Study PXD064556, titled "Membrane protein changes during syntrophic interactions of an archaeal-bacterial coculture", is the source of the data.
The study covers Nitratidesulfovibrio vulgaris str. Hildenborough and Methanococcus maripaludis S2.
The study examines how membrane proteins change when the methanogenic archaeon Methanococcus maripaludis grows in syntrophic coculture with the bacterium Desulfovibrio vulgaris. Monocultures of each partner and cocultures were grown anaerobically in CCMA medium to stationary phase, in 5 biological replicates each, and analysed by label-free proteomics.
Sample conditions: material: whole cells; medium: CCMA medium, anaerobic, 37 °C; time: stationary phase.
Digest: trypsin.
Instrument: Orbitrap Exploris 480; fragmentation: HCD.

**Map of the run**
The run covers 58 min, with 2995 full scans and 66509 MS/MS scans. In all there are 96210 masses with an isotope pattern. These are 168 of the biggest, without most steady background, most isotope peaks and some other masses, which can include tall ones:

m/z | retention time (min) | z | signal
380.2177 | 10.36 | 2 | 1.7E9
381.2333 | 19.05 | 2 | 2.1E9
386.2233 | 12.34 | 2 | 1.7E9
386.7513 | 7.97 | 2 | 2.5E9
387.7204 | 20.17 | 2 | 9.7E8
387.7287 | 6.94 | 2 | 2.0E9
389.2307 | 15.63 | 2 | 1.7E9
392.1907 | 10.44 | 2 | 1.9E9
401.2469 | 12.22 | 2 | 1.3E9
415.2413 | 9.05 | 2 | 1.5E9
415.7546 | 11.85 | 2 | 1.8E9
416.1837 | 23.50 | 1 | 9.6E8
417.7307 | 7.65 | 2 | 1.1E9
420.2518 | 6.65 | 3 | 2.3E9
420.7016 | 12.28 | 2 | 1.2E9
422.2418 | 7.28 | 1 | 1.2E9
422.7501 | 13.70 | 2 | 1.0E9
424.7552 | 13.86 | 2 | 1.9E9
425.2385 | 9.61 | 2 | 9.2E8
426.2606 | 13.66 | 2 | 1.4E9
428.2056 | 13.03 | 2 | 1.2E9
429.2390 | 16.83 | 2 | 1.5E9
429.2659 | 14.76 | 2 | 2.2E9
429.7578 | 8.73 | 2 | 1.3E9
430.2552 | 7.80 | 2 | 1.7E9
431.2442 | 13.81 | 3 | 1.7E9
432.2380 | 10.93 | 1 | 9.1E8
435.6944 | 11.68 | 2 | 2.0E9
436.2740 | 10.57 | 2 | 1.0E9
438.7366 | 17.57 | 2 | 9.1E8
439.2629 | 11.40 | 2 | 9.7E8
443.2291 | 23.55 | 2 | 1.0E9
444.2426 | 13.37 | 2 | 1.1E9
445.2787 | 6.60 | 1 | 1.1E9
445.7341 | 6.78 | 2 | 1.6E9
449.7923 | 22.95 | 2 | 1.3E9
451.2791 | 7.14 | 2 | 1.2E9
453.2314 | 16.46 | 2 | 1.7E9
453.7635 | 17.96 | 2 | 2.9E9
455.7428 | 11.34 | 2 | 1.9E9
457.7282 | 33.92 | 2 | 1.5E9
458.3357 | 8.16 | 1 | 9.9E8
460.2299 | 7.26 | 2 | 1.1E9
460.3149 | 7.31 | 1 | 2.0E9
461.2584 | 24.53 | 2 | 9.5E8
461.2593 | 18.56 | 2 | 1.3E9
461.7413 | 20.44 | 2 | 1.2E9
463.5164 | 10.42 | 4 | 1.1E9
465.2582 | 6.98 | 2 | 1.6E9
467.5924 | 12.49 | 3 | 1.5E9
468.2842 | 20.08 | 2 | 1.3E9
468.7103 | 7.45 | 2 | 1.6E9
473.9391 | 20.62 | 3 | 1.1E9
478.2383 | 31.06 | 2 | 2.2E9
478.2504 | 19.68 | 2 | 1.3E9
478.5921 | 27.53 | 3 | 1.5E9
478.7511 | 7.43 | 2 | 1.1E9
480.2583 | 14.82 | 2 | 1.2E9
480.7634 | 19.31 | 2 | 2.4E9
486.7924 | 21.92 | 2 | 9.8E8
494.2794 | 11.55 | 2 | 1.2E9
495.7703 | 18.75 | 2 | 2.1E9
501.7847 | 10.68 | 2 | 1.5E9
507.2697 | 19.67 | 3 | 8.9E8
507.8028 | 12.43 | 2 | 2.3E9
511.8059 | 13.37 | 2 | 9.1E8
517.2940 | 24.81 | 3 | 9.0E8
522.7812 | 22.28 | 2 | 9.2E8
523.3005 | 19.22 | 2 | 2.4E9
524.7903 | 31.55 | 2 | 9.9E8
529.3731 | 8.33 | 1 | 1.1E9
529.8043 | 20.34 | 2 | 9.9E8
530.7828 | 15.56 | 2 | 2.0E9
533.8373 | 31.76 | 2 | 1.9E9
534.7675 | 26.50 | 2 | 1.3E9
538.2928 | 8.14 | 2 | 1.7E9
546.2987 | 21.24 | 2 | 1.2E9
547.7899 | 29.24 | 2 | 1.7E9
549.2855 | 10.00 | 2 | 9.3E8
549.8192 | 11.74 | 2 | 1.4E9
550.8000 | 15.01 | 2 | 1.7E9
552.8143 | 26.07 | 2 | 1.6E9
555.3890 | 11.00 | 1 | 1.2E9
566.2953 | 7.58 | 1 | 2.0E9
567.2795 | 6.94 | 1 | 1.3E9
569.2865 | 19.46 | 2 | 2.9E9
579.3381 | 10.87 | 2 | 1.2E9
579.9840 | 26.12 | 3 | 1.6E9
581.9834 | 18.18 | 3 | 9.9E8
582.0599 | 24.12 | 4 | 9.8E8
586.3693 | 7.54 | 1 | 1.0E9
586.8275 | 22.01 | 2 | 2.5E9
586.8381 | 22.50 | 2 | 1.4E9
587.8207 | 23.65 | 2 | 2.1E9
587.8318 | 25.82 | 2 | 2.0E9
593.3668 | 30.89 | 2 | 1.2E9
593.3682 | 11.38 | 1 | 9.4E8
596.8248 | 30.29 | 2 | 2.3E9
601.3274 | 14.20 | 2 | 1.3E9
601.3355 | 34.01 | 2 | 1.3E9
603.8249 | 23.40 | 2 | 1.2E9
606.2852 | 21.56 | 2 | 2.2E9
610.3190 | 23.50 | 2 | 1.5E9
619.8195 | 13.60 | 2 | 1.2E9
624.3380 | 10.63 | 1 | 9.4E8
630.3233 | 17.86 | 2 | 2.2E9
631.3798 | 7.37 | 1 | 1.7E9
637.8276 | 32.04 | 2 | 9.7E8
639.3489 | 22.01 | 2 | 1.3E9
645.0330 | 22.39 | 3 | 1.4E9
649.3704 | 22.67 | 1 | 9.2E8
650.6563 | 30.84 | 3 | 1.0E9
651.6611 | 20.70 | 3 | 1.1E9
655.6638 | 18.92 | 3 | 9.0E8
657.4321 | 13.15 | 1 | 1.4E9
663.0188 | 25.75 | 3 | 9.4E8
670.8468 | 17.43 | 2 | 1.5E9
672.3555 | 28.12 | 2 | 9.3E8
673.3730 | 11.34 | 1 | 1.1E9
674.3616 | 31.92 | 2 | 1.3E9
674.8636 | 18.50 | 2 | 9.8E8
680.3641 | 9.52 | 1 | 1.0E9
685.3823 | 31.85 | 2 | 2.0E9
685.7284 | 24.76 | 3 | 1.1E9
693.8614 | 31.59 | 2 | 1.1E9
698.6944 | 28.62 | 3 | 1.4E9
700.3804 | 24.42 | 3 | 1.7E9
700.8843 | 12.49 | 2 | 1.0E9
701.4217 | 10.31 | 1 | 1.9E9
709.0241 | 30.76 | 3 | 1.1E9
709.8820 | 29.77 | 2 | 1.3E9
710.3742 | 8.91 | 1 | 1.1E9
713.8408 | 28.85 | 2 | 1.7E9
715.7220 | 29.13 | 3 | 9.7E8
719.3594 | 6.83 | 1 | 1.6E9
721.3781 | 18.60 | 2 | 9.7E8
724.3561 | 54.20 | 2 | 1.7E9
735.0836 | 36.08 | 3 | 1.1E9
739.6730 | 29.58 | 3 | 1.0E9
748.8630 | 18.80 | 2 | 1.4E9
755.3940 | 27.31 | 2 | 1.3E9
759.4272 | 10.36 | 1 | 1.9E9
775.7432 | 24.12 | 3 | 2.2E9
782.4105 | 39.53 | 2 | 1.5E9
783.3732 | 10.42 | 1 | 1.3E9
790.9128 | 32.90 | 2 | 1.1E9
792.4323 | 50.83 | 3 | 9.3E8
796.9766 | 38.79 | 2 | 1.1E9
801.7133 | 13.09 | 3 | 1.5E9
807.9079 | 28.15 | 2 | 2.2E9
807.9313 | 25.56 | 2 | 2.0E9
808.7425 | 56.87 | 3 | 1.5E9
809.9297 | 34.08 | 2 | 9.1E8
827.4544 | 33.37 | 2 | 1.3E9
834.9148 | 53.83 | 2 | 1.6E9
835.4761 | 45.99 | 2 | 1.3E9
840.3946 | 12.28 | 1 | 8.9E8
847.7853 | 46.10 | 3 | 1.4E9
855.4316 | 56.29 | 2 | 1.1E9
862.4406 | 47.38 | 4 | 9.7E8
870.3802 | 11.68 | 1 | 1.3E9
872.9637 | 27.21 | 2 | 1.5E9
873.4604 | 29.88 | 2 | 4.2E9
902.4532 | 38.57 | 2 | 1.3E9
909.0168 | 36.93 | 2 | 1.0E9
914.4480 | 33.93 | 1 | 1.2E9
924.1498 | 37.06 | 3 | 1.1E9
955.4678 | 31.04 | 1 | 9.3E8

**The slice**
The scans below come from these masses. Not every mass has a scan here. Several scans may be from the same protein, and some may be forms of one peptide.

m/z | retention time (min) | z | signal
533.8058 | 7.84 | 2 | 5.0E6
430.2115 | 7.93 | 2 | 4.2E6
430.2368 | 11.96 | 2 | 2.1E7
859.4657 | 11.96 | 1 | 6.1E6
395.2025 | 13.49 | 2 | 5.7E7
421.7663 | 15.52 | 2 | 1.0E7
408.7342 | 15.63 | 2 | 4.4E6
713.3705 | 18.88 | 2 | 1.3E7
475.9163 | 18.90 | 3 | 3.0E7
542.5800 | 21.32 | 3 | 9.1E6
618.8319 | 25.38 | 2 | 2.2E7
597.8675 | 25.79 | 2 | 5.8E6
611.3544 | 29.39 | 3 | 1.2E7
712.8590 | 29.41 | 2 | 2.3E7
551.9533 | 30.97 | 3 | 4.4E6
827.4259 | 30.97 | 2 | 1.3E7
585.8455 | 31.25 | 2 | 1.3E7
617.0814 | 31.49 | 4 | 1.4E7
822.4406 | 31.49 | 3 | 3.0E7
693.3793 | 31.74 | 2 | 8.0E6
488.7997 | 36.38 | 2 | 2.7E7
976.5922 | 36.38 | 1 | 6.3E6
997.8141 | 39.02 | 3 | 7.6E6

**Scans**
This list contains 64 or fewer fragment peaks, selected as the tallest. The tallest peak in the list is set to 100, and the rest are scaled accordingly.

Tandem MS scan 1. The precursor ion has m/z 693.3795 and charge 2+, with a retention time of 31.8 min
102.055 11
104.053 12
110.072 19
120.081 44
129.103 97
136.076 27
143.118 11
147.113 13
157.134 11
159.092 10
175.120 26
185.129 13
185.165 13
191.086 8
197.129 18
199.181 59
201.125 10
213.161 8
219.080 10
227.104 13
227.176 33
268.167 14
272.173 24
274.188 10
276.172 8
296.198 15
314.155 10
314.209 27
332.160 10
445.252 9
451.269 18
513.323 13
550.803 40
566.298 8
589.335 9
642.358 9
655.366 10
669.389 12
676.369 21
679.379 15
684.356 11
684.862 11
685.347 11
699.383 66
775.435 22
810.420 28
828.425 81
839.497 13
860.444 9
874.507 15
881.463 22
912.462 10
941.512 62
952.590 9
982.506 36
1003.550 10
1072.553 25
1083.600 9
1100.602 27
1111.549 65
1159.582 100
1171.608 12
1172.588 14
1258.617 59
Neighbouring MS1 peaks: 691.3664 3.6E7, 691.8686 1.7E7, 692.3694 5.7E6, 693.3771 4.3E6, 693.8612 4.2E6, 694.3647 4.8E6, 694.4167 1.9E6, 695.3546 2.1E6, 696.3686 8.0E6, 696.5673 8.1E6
Peaks accounted for:
y1 +R 175.120
y2 +P 272.173
y5 +EQL 642.358
y6 +G 699.383
y7 +E 828.425
y8 +L 941.512
y9 +M 1072.553
y10 +S 1159.582
b2 +LL 227.176
b3 +S 314.209
b4 +M 445.252
y7-H2O 810.420
b3-H2O 296.198
a2 199.181
precursor-NH3²⁺ 684.862
int SM-CO 191.086
int LS 201.125
int SM 219.080
imm(E) 102.055
imm(M) 104.053
Candidate: LLSMLEGEQLPR - very strong
Protein: Hydrogenase expression/formation protein HypE (hypE, Q72F88, Nitratidesulfovibrio vulgaris)
Another precursor seems to contribute: KFETAMLDYLR, 2+, precursor 693.86. Ions: b2 276.172, y3 451.269, y4 566.298, y5 679.379, y7 881.463, y8 982.506, y9 1111.549, y10 1258.617

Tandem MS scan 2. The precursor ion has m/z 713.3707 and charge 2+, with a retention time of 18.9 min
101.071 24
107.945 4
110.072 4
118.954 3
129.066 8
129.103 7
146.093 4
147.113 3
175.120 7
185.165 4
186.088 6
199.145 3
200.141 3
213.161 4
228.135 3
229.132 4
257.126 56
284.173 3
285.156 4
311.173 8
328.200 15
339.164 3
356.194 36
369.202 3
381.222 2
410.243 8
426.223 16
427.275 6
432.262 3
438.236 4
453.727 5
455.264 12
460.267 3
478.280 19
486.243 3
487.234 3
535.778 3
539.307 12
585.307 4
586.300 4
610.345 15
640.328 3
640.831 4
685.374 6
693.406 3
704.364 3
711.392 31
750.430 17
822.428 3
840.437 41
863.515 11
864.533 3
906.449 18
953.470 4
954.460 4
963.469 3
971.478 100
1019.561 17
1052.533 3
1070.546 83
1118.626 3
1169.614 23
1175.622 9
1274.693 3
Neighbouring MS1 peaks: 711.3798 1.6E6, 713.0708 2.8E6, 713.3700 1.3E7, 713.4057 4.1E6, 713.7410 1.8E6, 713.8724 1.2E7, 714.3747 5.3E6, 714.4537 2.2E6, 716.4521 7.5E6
Peaks accounted for:
y1 +R 175.120
y3 +GH 369.202
y4 +G 426.223
y5 +L 539.307
y6 +A 610.345
y7 +T 711.392
y8 +E 840.437
y9 +M 971.478
y9²⁺ 486.243
y10 +V 1070.546
y10²⁺ 535.778
y11 +V 1169.614
y11²⁺ 585.307
b2 +AG 129.066
b3 +Q 257.126
b4 +V 356.194
b5 +V 455.264
b6 +M 586.300
y8-H2O 822.428
y9-H2O 953.470
y10-H2O 1052.533
y12-NH3²⁺ 640.831
b4-NH3 339.164
b5-NH3 438.236
a2 101.071
a3 229.132
a4 328.200
precursor-H2O²⁺ 704.364
int GQ 186.088
int VV 199.145
int QV-CO 200.141
int QV 228.135
int GQV 285.156
imm(H) 110.072
Candidate: AGQVVMETALGGHR - very strong
Protein: Hydrogenase expression/formation protein HypE (hypE, Q72F88, Nitratidesulfovibrio vulgaris)

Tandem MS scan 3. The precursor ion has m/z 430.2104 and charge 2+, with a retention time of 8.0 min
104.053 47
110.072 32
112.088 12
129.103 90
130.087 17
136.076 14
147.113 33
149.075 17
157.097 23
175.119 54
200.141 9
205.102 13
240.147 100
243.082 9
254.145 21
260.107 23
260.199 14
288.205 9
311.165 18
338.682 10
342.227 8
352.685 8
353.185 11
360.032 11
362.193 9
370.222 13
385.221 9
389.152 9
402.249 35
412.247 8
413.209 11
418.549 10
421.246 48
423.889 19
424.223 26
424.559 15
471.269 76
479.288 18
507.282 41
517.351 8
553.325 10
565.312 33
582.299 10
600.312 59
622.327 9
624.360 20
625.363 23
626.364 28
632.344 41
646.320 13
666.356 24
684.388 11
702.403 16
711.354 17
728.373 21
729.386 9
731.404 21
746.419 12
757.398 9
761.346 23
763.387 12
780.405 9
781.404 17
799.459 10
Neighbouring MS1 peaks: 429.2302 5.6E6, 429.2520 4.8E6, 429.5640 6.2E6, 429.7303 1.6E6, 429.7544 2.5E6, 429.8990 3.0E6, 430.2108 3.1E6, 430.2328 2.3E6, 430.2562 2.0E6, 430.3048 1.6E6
Peaks accounted for:
y1 +R 175.119
y4 +PQA 471.269
y5 +E 600.312
y6 +Q 728.373
b2 +MQ 260.107
b3 +E 389.152
y5-H2O 582.299
b2-NH3 243.082
imm(M) 104.053
imm(R-NH3) 112.088
Candidate: MQEPQAR - strong
Protein: DHH family protein (DVU_0506, Q72ER3, Nitratidesulfovibrio vulgaris)
Another precursor seems to contribute: VRGGHNTYNIR, 3+, precursor 429.56. Ions: y2 288.205, b4 370.222, y3 402.249, b5 507.282, y4 565.312, y5 666.356, y6 780.405

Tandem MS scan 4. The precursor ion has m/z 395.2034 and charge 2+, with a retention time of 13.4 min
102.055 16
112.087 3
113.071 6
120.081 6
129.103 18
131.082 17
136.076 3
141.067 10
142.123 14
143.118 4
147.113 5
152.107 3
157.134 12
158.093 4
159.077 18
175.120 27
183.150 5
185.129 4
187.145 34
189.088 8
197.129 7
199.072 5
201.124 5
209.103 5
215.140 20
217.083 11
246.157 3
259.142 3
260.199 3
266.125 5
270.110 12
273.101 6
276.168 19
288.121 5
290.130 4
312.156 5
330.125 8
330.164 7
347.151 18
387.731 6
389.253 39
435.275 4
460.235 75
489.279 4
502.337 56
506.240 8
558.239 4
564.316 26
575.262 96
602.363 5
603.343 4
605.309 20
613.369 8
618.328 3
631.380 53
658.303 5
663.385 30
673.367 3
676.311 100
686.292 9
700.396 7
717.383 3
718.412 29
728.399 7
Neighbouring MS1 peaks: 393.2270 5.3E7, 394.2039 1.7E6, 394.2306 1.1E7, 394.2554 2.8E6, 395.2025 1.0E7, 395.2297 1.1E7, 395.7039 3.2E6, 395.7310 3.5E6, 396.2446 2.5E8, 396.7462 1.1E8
Peaks accounted for: none
Candidate: not identified

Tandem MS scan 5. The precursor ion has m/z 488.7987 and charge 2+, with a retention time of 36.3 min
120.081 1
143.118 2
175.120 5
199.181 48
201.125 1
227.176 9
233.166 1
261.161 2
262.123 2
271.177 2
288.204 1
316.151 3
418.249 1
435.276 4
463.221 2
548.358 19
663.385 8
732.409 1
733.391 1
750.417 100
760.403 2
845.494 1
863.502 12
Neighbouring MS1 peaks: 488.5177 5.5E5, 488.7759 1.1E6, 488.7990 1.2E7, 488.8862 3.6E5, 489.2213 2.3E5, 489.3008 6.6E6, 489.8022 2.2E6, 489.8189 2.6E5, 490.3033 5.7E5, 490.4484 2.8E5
Peaks accounted for:
y1 +R 175.120
y2 +L 288.204
y3 +F 435.276
y4 +L 548.358
y5 +D 663.385
y6 +S 750.417
y7 +I 863.502
b2 +LI 227.176
y2-NH3 271.177
y3-NH3 418.249
y6-H2O 732.409
y6-NH3 733.391
y7-H2O 845.494
a2 199.181
int IS 201.125
int LF-CO 233.166
int LF 261.161
int ISD 316.151
int SDLF 463.221
imm(F) 120.081
Candidate: LISDLFLR - very strong
Protein: Hydrogenase expression/formation protein HypE (hypE, Q72F88, Nitratidesulfovibrio vulgaris)

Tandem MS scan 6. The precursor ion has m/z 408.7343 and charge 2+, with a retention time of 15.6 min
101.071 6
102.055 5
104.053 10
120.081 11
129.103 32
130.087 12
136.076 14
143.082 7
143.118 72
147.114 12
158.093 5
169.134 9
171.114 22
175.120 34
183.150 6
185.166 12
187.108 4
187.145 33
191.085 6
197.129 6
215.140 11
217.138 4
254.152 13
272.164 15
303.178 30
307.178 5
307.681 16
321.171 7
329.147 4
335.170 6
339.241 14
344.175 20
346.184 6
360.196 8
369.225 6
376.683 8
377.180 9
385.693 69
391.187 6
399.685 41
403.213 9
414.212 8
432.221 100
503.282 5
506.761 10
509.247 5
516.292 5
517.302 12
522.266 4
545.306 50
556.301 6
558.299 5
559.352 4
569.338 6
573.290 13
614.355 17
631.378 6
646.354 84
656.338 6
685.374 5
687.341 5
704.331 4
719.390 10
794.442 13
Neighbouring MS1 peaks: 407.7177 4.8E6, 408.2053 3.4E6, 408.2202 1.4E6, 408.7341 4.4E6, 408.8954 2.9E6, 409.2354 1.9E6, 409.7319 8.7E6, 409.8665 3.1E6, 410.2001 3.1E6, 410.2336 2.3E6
Peaks accounted for:
y1 +R 175.120
y3 +GA 303.178
y4 +E 432.221
y5 +I 545.306
y6 +T 646.354
b2 +GL 171.114
b3 +T 272.164
y1-NH3 158.093
y4-H2O 414.212
b3-H2O 254.152
a2 143.118
int LT-CO 187.145
int LT-H2O 197.129
int LT 215.140
imm(E) 102.055
Candidate: GLTIEGAR - very strong
Protein: Transcriptional regulator, MerR family (DVU_2532, Q728S1, Nitratidesulfovibrio vulgaris)

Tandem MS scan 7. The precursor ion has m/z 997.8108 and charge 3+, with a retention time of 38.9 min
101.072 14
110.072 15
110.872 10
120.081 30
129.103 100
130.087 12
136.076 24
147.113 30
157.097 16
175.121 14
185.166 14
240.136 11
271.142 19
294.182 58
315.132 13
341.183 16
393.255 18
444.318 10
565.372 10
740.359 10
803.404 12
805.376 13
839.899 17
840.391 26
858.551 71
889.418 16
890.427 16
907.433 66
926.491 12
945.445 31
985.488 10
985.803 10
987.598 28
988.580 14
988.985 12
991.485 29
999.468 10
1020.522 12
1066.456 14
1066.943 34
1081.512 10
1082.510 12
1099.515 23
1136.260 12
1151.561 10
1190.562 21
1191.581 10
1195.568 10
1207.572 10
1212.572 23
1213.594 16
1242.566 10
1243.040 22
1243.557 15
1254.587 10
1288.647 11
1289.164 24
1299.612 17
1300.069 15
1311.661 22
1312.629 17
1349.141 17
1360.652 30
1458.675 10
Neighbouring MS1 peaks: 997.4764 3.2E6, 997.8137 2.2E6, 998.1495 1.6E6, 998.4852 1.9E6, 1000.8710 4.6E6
Peaks accounted for:
y1 +K 147.113
y2 +F 294.182
y9 1082.510
b12 1207.572
b15²⁺ +KSG 740.359
y1-H2O 129.103
y1-NH3 130.087
y7-NH3 840.391
b3-H2O 240.136
b4-H2O 341.183
imm(Q) 101.072
imm(F) 120.081
Candidate: TVGTM[Oxidation]LVSSVDTKSGVSDQ[Deamidated]PQGFEETFK - very weak; TVGTM[Oxidation]LVSSVDTKSGVSDQPQGFEETFK selected as M+1 - very weak
A deamidated peptide is hard to tell from a heavier isotope of the unmodified one.
Protein: Probable inosine/xanthosine triphosphatase (MMP0390, Q6M081, Methanococcus maripaludis), if the peptide is right

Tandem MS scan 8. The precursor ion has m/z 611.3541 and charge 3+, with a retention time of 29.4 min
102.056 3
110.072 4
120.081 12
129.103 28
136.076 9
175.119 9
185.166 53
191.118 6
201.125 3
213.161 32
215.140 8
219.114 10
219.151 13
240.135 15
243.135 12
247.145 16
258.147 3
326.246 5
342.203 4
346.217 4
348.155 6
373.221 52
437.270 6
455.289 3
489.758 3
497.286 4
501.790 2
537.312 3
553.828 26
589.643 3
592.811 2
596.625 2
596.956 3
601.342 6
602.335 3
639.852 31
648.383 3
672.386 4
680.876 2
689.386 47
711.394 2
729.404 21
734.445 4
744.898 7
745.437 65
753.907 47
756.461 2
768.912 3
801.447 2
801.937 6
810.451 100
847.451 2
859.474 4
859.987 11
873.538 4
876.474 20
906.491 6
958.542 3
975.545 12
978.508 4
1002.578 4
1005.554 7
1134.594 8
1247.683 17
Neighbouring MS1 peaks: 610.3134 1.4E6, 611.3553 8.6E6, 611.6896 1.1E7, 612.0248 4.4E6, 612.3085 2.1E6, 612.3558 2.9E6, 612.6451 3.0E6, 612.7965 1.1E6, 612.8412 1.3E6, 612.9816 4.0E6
Peaks accounted for:
y1 +R 175.119
y3 +PT 373.221
y8²⁺ 497.286
y9²⁺ +I 553.828
y11²⁺ +GD 639.852
y12²⁺ +V 689.386
y13²⁺ +E 753.907
y14²⁺ +L 810.451
y15²⁺ +V 859.987
b2 +LV 213.161
b3 +L 326.246
b4 +E 455.289
y8-H2O 975.545
y10-H2O²⁺ 602.335
y12-NH3²⁺ 680.876
y13-H2O²⁺ 744.898
y14-H2O²⁺ 801.447
y14-NH3²⁺ 801.937
b9-H2O 958.542
a2 185.166
int LE-CO 215.140
int LE 243.135
int VLE 342.203
imm(E) 102.056
imm(H) 110.072
Candidate: LVLEVGDIHVLRDPTR - very strong
Protein: Hydrogenase expression/formation protein HypE (hypE, Q72F88, Nitratidesulfovibrio vulgaris)
Another precursor seems to contribute: FVVFGAGQIRQ, 2+, precursor 611.35. Ions: b2 247.145, b3 346.217, y5 601.342, y6 672.386, y7 729.404, y8 876.474

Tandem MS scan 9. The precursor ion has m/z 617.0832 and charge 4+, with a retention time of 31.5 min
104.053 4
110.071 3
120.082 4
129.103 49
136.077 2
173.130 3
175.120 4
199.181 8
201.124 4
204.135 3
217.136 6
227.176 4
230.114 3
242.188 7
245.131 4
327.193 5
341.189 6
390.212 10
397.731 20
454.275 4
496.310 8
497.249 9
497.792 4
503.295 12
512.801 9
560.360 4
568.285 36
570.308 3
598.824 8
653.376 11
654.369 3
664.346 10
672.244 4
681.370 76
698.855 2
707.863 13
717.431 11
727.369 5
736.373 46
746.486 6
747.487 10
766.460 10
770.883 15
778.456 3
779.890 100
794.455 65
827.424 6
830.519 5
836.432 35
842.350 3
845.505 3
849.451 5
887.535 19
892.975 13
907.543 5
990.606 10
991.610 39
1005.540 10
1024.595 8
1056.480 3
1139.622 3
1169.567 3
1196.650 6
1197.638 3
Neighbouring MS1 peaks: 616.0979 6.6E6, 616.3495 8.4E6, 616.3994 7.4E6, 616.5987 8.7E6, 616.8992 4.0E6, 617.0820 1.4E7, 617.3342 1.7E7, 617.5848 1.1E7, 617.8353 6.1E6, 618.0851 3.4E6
Peaks accounted for:
y1 +R 175.120
y3 +SQ 390.212
y4 +L 503.295
y6 +TI 717.431
y7 +L 830.519
y8 +G 887.535
y9 +H 1024.595
y9²⁺ 512.801
y10 +D 1139.622
y11 +G 1196.650
y11²⁺ 598.824
y12²⁺ +M 664.346
y13²⁺ +S 707.863
y14²⁺ +G 736.373
y15²⁺ +S 779.890
y16²⁺ +I 836.432
y17²⁺ +L 892.975
y23²⁺ 1197.638
b5 497.249
b6 +A 568.285
b7 +I 681.370
b7²⁺ 341.189
b8 +L 794.455
b8²⁺ 397.731
b9 +I 907.543
b9²⁺ 454.275
b10²⁺ +S 497.792
y13-H2O²⁺ 698.855
y14-H2O²⁺ 727.369
y15-H2O²⁺ 770.883
y16-H2O²⁺ 827.424
a7 653.376
a8 766.460
int IS-CO 173.130
int IL-CO 199.181
int IS 201.124
int IL 227.176
imm(M) 104.053
imm(H) 110.071
Candidate: ARPGDAILISGSMGDHGLTILSQR - very strong
Protein: Hydrogenase expression/formation protein HypE (hypE, Q72F88, Nitratidesulfovibrio vulgaris)

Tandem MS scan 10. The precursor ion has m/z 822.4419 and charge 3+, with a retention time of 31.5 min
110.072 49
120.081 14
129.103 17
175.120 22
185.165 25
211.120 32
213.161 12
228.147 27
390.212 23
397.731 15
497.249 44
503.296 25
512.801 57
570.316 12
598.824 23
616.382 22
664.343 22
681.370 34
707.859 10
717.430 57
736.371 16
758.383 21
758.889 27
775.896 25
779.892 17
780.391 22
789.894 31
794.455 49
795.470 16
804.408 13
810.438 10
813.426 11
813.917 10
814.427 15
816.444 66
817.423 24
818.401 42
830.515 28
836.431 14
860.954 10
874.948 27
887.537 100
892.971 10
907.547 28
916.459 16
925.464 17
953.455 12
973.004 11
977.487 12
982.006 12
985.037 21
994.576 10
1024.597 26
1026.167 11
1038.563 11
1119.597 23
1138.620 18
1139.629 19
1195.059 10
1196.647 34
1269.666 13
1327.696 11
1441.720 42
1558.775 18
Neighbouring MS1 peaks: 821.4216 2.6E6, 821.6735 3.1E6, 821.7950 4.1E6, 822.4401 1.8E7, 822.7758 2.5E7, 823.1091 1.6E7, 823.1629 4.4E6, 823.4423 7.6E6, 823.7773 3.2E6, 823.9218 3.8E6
Same neutral mass as scan 9, in a different charge state and at about the same time. Shared peaks include scan 9's y11, y11²⁺, y12²⁺, y13²⁺, y14²⁺, y15²⁺, y16²⁺ and y17²⁺.
Peaks accounted for:
y1 +R 175.120
y3 +SQ 390.212
y4 +L 503.296
y5 +I 616.382
y6 +T 717.430
y7 +L 830.515
y8 +G 887.537
y9 +H 1024.597
y9²⁺ 512.801
y10 +D 1139.629
y10²⁺ 570.316
y11 +G 1196.647
y11²⁺ 598.824
y12 +M 1327.696
y12²⁺ 664.343
y13²⁺ +S 707.859
y14²⁺ +G 736.371
y15 +S 1558.775
y15²⁺ 779.892
y16²⁺ +I 836.431
y17²⁺ +L 892.971
y19²⁺ +AI 985.037
y22²⁺ +PGD 1119.597
b2 +AR 228.147
b5 +PGD 497.249
b7 +AI 681.370
b8 +L 794.455
b8²⁺ 397.731
b9 +I 907.547
b10 +S 994.576
b12 +GS 1138.620
b13 +M 1269.666
b15 +GD 1441.720
b16²⁺ +H 789.894
b17²⁺ +G 818.401
b18²⁺ +L 874.948
b19²⁺ +T 925.464
b20²⁺ +I 982.006
b21²⁺ +L 1038.563
b2-NH3 211.120
b19-H2O²⁺ 916.459
b20-H2O²⁺ 973.004
precursor-H2O³⁺ 816.444
imm(H) 110.072
y15²⁺ iso1 780.391
Candidate: ARPGDAILISGSMGDHGLTILSQR - very strong
Protein: Hydrogenase expression/formation protein HypE (hypE, Q72F88, Nitratidesulfovibrio vulgaris)

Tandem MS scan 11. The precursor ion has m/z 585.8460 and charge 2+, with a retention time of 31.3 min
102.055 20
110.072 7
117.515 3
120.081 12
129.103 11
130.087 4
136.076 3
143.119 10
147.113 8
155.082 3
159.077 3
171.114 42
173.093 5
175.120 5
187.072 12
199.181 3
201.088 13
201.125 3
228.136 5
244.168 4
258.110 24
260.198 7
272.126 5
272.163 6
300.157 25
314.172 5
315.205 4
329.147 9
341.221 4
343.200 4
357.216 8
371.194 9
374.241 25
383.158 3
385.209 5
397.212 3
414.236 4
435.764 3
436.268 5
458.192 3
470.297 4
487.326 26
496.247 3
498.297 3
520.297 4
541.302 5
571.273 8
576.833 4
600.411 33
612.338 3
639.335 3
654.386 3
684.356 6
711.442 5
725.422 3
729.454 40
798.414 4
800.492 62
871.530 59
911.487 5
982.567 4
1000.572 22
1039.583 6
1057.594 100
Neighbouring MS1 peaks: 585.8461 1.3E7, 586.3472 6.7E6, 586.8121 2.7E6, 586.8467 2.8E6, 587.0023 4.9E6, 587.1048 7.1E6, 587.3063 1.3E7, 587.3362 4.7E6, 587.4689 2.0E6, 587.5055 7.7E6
Peaks accounted for:
y1 +K 147.113
y2 +L 260.198
y3 +N 374.241
y4 +L 487.326
y5 +L 600.411
y6 +E 729.454
y7 +A 800.492
y8 +A 871.530
y8²⁺ 436.268
y9 +E 1000.572
y10 +G 1057.594
b2 +IG 171.114
b3 +E 300.157
b4 +A 371.194
b6 +AE 571.273
b7 +L 684.356
b9 +LN 911.487
y1-H2O 129.103
y1-NH3 130.087
y3-NH3 357.216
y4-NH3 470.297
y6-H2O 711.442
y9-H2O 982.567
y10-H2O 1039.583
y10-H2O²⁺ 520.297
a2 143.119
a3 272.163
a4 343.200
precursor-H2O²⁺ 576.833
int GE-CO 159.077
int EA-CO 173.093
int GE 187.072
int EA 201.088
int LN 228.136
int GEA 258.110
int EAA 272.126
int AEL 314.172
int GEAA 329.147
int LLN 341.221
int AAEL 385.209
imm(E) 102.055
Candidate: IGEAAELLNLK - very strong
Protein: Transcriptional regulator, MerR family (DVU_2532, Q728S1, Nitratidesulfovibrio vulgaris)

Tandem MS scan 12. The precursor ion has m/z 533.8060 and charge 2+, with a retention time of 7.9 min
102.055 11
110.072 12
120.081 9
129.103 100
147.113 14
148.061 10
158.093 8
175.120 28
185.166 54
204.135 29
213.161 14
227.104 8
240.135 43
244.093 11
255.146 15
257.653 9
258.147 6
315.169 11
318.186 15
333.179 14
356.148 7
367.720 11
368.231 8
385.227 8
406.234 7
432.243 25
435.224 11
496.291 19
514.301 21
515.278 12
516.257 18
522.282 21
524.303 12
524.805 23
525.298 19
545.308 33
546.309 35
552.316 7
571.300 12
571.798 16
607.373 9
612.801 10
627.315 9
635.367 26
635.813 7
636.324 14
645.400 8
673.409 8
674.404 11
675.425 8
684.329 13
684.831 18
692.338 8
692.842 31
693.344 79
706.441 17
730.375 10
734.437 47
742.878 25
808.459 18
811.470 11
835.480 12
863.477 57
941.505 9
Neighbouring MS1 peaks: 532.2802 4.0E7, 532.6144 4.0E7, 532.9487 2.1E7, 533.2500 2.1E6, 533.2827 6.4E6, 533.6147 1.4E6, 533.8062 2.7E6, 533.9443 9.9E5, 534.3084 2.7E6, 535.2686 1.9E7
Peaks accounted for:
y2 +KG 204.135
y3 +E 333.179
y4 +V 432.243
b4 522.282
b5 +L 635.367
b5²⁺ 318.186
b6 +V 734.437
b6²⁺ 367.720
b7 +E 863.477
b8²⁺ +K 496.291
y3-H2O 315.169
a5 607.373
a6 706.441
a7 835.480
precursor-H2O²⁺ 524.805
precursor-NH3²⁺ 525.298
imm(E) 102.055
imm(H) 110.072
Candidate: LRDHLVEKG - very strong
Protein: DNA-binding response regulator, LuxR family (DVU_2675, Q728C8, Nitratidesulfovibrio vulgaris)

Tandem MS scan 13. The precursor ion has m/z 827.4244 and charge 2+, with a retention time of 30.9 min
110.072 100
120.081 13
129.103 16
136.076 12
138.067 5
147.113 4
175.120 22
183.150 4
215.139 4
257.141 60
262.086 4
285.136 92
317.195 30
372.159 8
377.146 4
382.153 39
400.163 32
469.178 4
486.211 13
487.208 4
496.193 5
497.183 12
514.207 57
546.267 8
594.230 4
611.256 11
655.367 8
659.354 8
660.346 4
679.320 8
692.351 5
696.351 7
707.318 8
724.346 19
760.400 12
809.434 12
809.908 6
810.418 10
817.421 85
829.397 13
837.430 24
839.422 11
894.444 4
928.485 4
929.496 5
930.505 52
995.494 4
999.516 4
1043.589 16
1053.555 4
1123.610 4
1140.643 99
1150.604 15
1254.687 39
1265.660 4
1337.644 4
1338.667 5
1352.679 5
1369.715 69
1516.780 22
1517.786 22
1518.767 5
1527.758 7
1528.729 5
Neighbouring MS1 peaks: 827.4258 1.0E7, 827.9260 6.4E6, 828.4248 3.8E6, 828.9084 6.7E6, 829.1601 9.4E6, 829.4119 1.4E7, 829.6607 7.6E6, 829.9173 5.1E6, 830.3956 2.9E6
Peaks accounted for:
y1 +R 175.120
y3 +AA 317.195
y5 +ND 546.267
y6 +L 659.354
y7 +T 760.400
y8 +G 817.421
y9 +L 930.505
y10 +I 1043.589
y11 +P 1140.643
y12 +N 1254.687
y13 +D 1369.715
y14 +F 1516.780
b2 +HF 285.136
b3 +D 400.163
b4 +N 514.207
b5 +P 611.256
b6 +I 724.346
b7 +L 837.430
b8 +G 894.444
b9 +T 995.494
b12 +LND 1337.644
y11-NH3 1123.610
y13-NH3 1352.679
b3-H2O 382.153
b4-H2O 496.193
b4-NH3 497.183
b5-NH3 594.230
b6-NH3 707.318
a2 257.141
a4 486.211
a6 696.351
a7 809.434
int TL 215.139
int FDN 377.146
imm(H) 110.072
imm(F) 120.081
y14 iso1 1517.786
Candidate: HFDNPILGTLNDAAR - very strong
Protein: Hydrogenase expression/formation protein HypE (hypE, Q72F88, Nitratidesulfovibrio vulgaris)

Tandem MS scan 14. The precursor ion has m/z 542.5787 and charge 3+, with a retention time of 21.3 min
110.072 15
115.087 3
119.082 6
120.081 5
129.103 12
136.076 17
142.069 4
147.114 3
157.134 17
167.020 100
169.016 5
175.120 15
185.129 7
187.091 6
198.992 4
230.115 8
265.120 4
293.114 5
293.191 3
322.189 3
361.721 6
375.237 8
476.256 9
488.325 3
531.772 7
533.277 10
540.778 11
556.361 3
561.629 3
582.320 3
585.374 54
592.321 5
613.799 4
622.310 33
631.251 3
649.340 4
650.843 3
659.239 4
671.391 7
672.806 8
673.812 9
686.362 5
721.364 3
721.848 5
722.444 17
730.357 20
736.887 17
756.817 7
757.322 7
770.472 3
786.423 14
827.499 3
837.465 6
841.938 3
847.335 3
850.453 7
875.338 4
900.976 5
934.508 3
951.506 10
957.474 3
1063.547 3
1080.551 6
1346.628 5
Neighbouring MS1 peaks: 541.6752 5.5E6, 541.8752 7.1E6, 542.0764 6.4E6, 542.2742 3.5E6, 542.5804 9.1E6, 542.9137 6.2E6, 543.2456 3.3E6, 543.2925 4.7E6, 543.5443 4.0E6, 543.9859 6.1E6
Peaks accounted for: none
Candidate: no peptide assigned

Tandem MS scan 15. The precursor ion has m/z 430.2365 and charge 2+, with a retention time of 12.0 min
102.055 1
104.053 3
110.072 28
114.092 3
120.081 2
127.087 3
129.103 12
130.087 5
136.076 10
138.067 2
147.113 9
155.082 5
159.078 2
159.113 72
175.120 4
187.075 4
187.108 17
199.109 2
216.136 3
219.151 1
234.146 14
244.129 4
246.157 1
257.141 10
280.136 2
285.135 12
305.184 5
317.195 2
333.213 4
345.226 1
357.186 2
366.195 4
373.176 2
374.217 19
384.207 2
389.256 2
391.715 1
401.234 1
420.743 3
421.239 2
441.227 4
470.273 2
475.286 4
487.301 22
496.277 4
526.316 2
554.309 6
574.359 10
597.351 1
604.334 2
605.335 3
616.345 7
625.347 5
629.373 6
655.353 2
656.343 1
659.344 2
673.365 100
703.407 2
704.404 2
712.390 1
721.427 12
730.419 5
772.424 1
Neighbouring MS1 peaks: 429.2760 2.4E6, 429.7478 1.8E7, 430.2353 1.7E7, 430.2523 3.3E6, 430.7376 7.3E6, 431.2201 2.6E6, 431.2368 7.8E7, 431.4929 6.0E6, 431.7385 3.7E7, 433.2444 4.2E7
Peaks accounted for:
y1 +R 175.120
y2 +A 246.157
y3 +A 317.195
y4 +G 374.217
y5 +L 487.301
y6 +E 616.345
y7 +G 673.365
b2 +SV 187.108
b3 +G 244.129
b4 +E 373.176
y4-NH3 357.186
y5-NH3 470.273
y7-H2O 655.353
y7-NH3 656.343
a2 159.113
a3 216.136
imm(E) 102.055
Candidate: SVGELGAAR - very strong
Protein: Hydrogenase expression/formation protein HypE (hypE, Q72F88, Nitratidesulfovibrio vulgaris)
Another precursor seems to contribute: HFVGLASK, 2+, precursor 429.75. Ions: y1 147.113, y2 234.146, b2 285.135, y3 305.184, b3 384.207, b4 441.227, y5 475.286, b5 554.309, y6 574.359, b6 625.347, y7 721.427

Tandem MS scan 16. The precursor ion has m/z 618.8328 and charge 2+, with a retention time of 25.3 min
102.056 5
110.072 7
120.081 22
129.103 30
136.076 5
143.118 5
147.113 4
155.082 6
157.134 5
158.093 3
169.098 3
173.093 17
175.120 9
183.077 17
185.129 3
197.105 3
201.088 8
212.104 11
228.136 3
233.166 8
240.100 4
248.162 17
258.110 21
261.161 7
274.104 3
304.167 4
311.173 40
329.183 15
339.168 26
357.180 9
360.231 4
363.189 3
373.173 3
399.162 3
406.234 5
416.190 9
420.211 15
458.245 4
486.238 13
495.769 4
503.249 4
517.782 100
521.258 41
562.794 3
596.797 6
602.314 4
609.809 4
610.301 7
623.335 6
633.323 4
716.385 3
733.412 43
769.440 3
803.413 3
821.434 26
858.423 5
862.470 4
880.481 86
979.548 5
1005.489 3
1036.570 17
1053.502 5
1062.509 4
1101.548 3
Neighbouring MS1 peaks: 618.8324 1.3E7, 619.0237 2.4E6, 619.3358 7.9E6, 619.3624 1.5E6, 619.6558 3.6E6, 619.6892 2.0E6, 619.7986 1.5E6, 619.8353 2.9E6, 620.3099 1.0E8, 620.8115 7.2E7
Peaks accounted for:
y1 +K 147.113
y2 +T 248.162
y3 +D 363.189
y4 +G 420.211
y5 +T 521.258
y7 +IV 733.412
y8 +F 880.481
y9 +V 979.548
y10 +G 1036.570
b2 +EA 201.088
b3 +G 258.110
b4 +V 357.180
y1-H2O 129.103
y5-H2O 503.249
y6-H2O 602.314
y8-H2O 862.470
b2-H2O 183.077
b3-H2O 240.100
b4-H2O 339.168
b5-H2O 486.238
a1 102.056
a2 173.093
a4 329.183
int AGV 228.136
int FI-CO 233.166
int FI 261.161
int TGD 274.104
int GVF 304.167
int VFI 360.231
int VTGD 373.173
imm(F) 120.081
Candidate: EAGVFIVTGDTK - very strong
Protein: Hydrogenase expression/formation protein HypE (hypE, Q72F88, Nitratidesulfovibrio vulgaris)

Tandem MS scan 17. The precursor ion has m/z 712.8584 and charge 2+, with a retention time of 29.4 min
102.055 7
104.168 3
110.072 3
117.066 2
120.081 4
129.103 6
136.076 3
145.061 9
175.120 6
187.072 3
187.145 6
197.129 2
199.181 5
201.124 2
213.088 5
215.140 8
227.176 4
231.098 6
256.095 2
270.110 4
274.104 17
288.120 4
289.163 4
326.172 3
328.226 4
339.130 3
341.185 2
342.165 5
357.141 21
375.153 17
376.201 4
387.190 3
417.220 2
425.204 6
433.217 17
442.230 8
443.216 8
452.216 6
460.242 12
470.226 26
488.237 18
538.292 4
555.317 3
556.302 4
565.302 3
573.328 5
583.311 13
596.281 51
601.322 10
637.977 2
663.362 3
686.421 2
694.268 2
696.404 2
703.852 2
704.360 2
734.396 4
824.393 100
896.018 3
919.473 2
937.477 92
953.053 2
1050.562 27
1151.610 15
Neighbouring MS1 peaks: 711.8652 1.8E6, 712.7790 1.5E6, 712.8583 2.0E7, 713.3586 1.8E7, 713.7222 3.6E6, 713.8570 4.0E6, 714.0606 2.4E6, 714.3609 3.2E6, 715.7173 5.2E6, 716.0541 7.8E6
Peaks accounted for:
y1 +R 175.120
y3 +GG 289.163
y5 +GS 433.217
y6 +Y 596.281
y8 +LD 824.393
y9 +L 937.477
y10 +L 1050.562
y11 +T 1151.610
b2 +SG 145.061
b3 +E 274.104
b4 +T 375.153
b5 +L 488.237
b6 +L 601.322
y9-H2O 919.473
y9-H2O²⁺ 460.242
b3-H2O 256.095
b4-H2O 357.141
b5-H2O 470.226
b6-H2O 583.311
a2 117.066
a6 573.328
precursor-H2O²⁺ 703.852
int GE 187.072
int TL-CO 187.145
int TL-H2O 197.129
int LL-CO 199.181
int ET-H2O 213.088
int TL 215.140
int LL 227.176
int ET 231.098
int GET-H2O 270.110
int GET 288.120
int TLL 328.226
imm(E) 102.055
imm(Y) 136.076
precursor-H2O²⁺ iso1 704.360
Candidate: SGETLLLDYGSGGR - very strong
Protein: Hydrogenase expression/formation protein HypE (hypE, Q72F88, Nitratidesulfovibrio vulgaris)

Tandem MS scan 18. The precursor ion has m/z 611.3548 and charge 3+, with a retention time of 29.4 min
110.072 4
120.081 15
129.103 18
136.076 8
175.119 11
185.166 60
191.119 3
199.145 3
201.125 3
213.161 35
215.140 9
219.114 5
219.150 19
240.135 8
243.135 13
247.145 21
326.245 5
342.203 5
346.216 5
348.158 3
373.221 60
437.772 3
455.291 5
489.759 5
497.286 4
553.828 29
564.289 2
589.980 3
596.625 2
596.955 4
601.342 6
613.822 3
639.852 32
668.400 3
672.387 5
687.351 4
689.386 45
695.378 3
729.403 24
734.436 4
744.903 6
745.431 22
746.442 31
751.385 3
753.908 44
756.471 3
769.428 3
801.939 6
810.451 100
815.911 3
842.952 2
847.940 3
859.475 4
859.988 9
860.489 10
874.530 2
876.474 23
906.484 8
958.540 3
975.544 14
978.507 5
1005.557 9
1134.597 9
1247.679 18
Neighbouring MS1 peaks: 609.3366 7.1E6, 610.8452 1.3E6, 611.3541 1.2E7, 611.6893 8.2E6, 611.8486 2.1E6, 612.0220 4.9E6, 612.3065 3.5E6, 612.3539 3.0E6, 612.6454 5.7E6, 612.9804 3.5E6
The same precursor as scan 8 and at about the same time. Shared peaks include that scan's y3, y8²⁺, y9²⁺, y11²⁺, y12²⁺, y13²⁺, y14²⁺ and y15²⁺.
Peaks accounted for:
y1 +R 175.119
y3 +PT 373.221
y8²⁺ 497.286
y9²⁺ +I 553.828
y11²⁺ +GD 639.852
y12²⁺ +V 689.386
y13²⁺ +E 753.908
y14²⁺ +L 810.451
y15²⁺ +V 859.988
b2 +LV 213.161
b3 +L 326.245
b4 +E 455.291
y8-H2O 975.544
y13-H2O²⁺ 744.903
y14-NH3²⁺ 801.939
b9-H2O 958.540
a2 185.166
int LE-CO 215.140
int LE 243.135
int VLE 342.203
imm(H) 110.072
y15²⁺ iso1 860.489
Candidate: LVLEVGDIHVLRDPTR - very strong
Protein: Hydrogenase expression/formation protein HypE (hypE, Q72F88, Nitratidesulfovibrio vulgaris)
Another precursor seems to contribute: FVVFGAGQIRQ, 2+, precursor 611.35. Ions: b2 247.145, b3 346.216, y5 601.342, y7 729.403, y8 876.474

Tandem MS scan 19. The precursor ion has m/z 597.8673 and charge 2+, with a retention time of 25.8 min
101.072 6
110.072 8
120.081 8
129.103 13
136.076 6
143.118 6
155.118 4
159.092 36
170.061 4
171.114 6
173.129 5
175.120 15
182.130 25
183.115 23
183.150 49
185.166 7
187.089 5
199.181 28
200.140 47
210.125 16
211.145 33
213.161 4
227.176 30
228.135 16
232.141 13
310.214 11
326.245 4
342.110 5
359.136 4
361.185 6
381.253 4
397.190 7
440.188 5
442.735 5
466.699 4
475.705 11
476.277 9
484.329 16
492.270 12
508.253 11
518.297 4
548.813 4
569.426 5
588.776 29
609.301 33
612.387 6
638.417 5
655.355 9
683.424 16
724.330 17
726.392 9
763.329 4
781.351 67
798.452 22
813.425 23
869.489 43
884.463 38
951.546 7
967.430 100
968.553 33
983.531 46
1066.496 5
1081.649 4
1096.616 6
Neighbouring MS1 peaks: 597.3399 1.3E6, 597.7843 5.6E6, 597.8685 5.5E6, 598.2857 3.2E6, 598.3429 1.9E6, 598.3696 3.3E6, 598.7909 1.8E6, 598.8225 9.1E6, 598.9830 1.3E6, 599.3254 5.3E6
Peaks accounted for:
y1 +R 175.120
y4 +PLV 484.329
y5 +Q 612.387
y6 +A 683.424
y7 +D 798.452
y8 +A 869.489
y9 +V 968.553
y10 +L 1081.649
b2 +IL 227.176
b3 +V 326.245
a2 199.181
int PLV 310.214
imm(Q) 101.072
Candidate: ILVADAQPLVR - very strong
Protein: DNA-binding response regulator, LuxR family (DVU_2675, Q728C8, Nitratidesulfovibrio vulgaris)
Another precursor seems to contribute: QVWGDTFEGR, 2+, precursor 597.78. Ions: b2 228.135, y2 232.141, y3 361.185, y4 508.253, y5 609.301, y6 724.330, y7 781.351, y8 967.430, y9 1066.496

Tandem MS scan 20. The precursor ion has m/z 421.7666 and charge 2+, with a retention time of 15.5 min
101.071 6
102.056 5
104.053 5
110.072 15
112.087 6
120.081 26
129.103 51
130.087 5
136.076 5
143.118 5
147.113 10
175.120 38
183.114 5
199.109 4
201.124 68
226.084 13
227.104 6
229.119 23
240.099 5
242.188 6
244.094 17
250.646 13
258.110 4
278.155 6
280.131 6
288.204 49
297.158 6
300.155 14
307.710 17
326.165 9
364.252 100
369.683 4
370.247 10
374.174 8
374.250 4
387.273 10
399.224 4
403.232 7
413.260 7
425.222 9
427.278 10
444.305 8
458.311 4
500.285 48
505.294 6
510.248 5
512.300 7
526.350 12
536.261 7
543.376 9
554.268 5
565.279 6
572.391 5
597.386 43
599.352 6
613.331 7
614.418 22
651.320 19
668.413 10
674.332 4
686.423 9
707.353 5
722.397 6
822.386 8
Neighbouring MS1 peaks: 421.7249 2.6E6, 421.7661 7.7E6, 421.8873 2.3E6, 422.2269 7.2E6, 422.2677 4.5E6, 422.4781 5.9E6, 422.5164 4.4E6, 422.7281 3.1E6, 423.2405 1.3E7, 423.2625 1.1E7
Peaks accounted for:
y1 +R 175.120
y3 +LR 444.305
y4 +V 543.376
y5 +A 614.418
y5²⁺ 307.710
y6²⁺ +I 364.252
b2 +DI 229.119
b3 +A 300.155
b4 +V 399.224
b6 +LR 668.413
y3-NH3 427.278
y4-NH3 526.350
y5-NH3 597.386
a2 201.124
imm(R-NH3) 112.087
Candidate: DIAVLRR - strong
Protein: Transcriptional regulator, MerR family (DVU_2532, Q728S1, Nitratidesulfovibrio vulgaris)
Another precursor seems to contribute: KLQQDPEFMK, 3+, precursor 421.89. Ions: y1 147.113, b2 242.188, y2 278.155, b3 370.247, y3 425.222, y4 554.268, b5 613.331, y5 651.320

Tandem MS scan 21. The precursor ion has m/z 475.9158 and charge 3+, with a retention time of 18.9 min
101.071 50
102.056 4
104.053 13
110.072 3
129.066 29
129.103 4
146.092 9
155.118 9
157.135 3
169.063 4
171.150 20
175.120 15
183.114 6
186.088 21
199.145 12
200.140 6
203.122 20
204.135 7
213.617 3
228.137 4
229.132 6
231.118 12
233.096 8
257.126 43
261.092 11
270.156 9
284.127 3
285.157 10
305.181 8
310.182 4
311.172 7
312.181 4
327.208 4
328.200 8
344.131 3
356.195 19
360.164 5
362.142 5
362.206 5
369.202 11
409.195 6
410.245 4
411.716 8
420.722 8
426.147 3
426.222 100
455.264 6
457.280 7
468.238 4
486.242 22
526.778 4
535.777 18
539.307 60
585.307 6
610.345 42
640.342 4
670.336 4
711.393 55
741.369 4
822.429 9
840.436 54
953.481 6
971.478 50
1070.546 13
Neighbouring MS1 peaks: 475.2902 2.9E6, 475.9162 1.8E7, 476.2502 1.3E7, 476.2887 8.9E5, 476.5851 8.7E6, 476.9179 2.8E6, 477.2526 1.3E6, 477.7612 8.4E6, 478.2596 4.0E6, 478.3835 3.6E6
The same neutral mass as scan 2, in a different charge state and at about the same time. Shared peaks include scan 2's y6, y7, y8, y9, y9²⁺, y10, y10²⁺ and y11²⁺.
Peaks accounted for:
y1 +R 175.120
y2 +H 312.181
y3 +G 369.202
y4 +G 426.222
y4²⁺ 213.617
y5 +L 539.307
y5²⁺ 270.156
y6 +A 610.345
y7 +T 711.393
y8 +E 840.436
y8²⁺ 420.722
y9 +M 971.478
y9²⁺ 486.242
y10 +V 1070.546
y10²⁺ 535.777
y11²⁺ +V 585.307
b2 +AG 129.066
b3 +Q 257.126
b4 +V 356.195
b5 +V 455.264
y4-NH3 409.195
y8-H2O 822.429
y8-H2O²⁺ 411.716
a2 101.071
a3 229.132
a4 328.200
int VV-CO 171.150
int GQ 186.088
int VV 199.145
int QV-CO 200.140
int VM-CO 203.122
int QV 228.137
int VM 231.118
int ME-CO 233.096
int ME 261.092
int GQV 285.157
int MET-H2O 344.131
int MET 362.142
imm(E) 102.056
imm(M) 104.053
imm(H) 110.072
Candidate: AGQVVMETALGGHR - very strong
Protein: Hydrogenase expression/formation protein HypE (hypE, Q72F88, Nitratidesulfovibrio vulgaris)

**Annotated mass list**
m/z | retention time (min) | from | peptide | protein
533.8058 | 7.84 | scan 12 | LRDHLVEKG | DNA-binding response regulator, LuxR family (Q728C8)
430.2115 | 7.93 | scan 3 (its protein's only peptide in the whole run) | MQEPQAR | DHH family protein (Q72ER3) (rests on one peptide)
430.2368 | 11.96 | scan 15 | SVGELGAAR | hypE
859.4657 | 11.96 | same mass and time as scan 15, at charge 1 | SVGELGAAR | hypE
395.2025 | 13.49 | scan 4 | unknown | -
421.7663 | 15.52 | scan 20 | DIAVLRR | Transcriptional regulator, MerR family (Q728S1)
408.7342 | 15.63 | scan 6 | GLTIEGAR | Transcriptional regulator, MerR family (Q728S1)
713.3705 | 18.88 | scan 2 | AGQVVMETALGGHR | hypE
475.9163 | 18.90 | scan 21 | AGQVVMETALGGHR | hypE
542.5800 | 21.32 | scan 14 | unknown | -
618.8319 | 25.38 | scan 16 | EAGVFIVTGDTK | hypE
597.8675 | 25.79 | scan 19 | ILVADAQPLVR | DNA-binding response regulator, LuxR family (Q728C8)
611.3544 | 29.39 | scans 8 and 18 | LVLEVGDIHVLRDPTR | hypE
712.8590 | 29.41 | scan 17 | SGETLLLDYGSGGR | hypE
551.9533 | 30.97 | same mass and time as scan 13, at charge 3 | HFDNPILGTLNDAAR | hypE
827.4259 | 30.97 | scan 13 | HFDNPILGTLNDAAR | hypE
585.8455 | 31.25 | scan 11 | IGEAAELLNLK | Transcriptional regulator, MerR family (Q728S1)
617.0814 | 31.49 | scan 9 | ARPGDAILISGSMGDHGLTILSQR | hypE
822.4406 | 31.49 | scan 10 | ARPGDAILISGSMGDHGLTILSQR | hypE
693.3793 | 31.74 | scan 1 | LLSMLEGEQLPR | hypE
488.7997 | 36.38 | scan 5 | LISDLFLR | hypE
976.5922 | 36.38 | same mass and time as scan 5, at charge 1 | LISDLFLR | hypE
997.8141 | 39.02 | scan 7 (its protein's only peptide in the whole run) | TVGTM[Oxidation]LVSSVDTKSGVSDQ[Deamidated]PQGFEETFK (only a guess) | Probable inosine/xanthosine triphosphatase (Q6M081), if the peptide is right (rests on one peptide)

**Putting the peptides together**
- Scans 1, 2, 5, 8, 9, 10, 13, 15, 16, 17, 18 and 21: 9 peptides of Hydrogenase expression/formation protein HypE (hypE, Q72F88, Nitratidesulfovibrio vulgaris). These scans cover residues 2-15, 20-42, 118-129, 160-183, 206-221 and 305-339 of its 341 residues.
- Scans 6, 11 and 20: 3 peptides of Transcriptional regulator, MerR family (DVU_2532, Q728S1, Nitratidesulfovibrio vulgaris). These scans cover residues 8-18, 48-54 and 63-70 of its 127 residues.
- Scans 12 and 19: 2 peptides of DNA-binding response regulator, LuxR family (DVU_2675, Q728C8, Nitratidesulfovibrio vulgaris). These scans cover residues 7-17 and 219-227 of its 227 residues.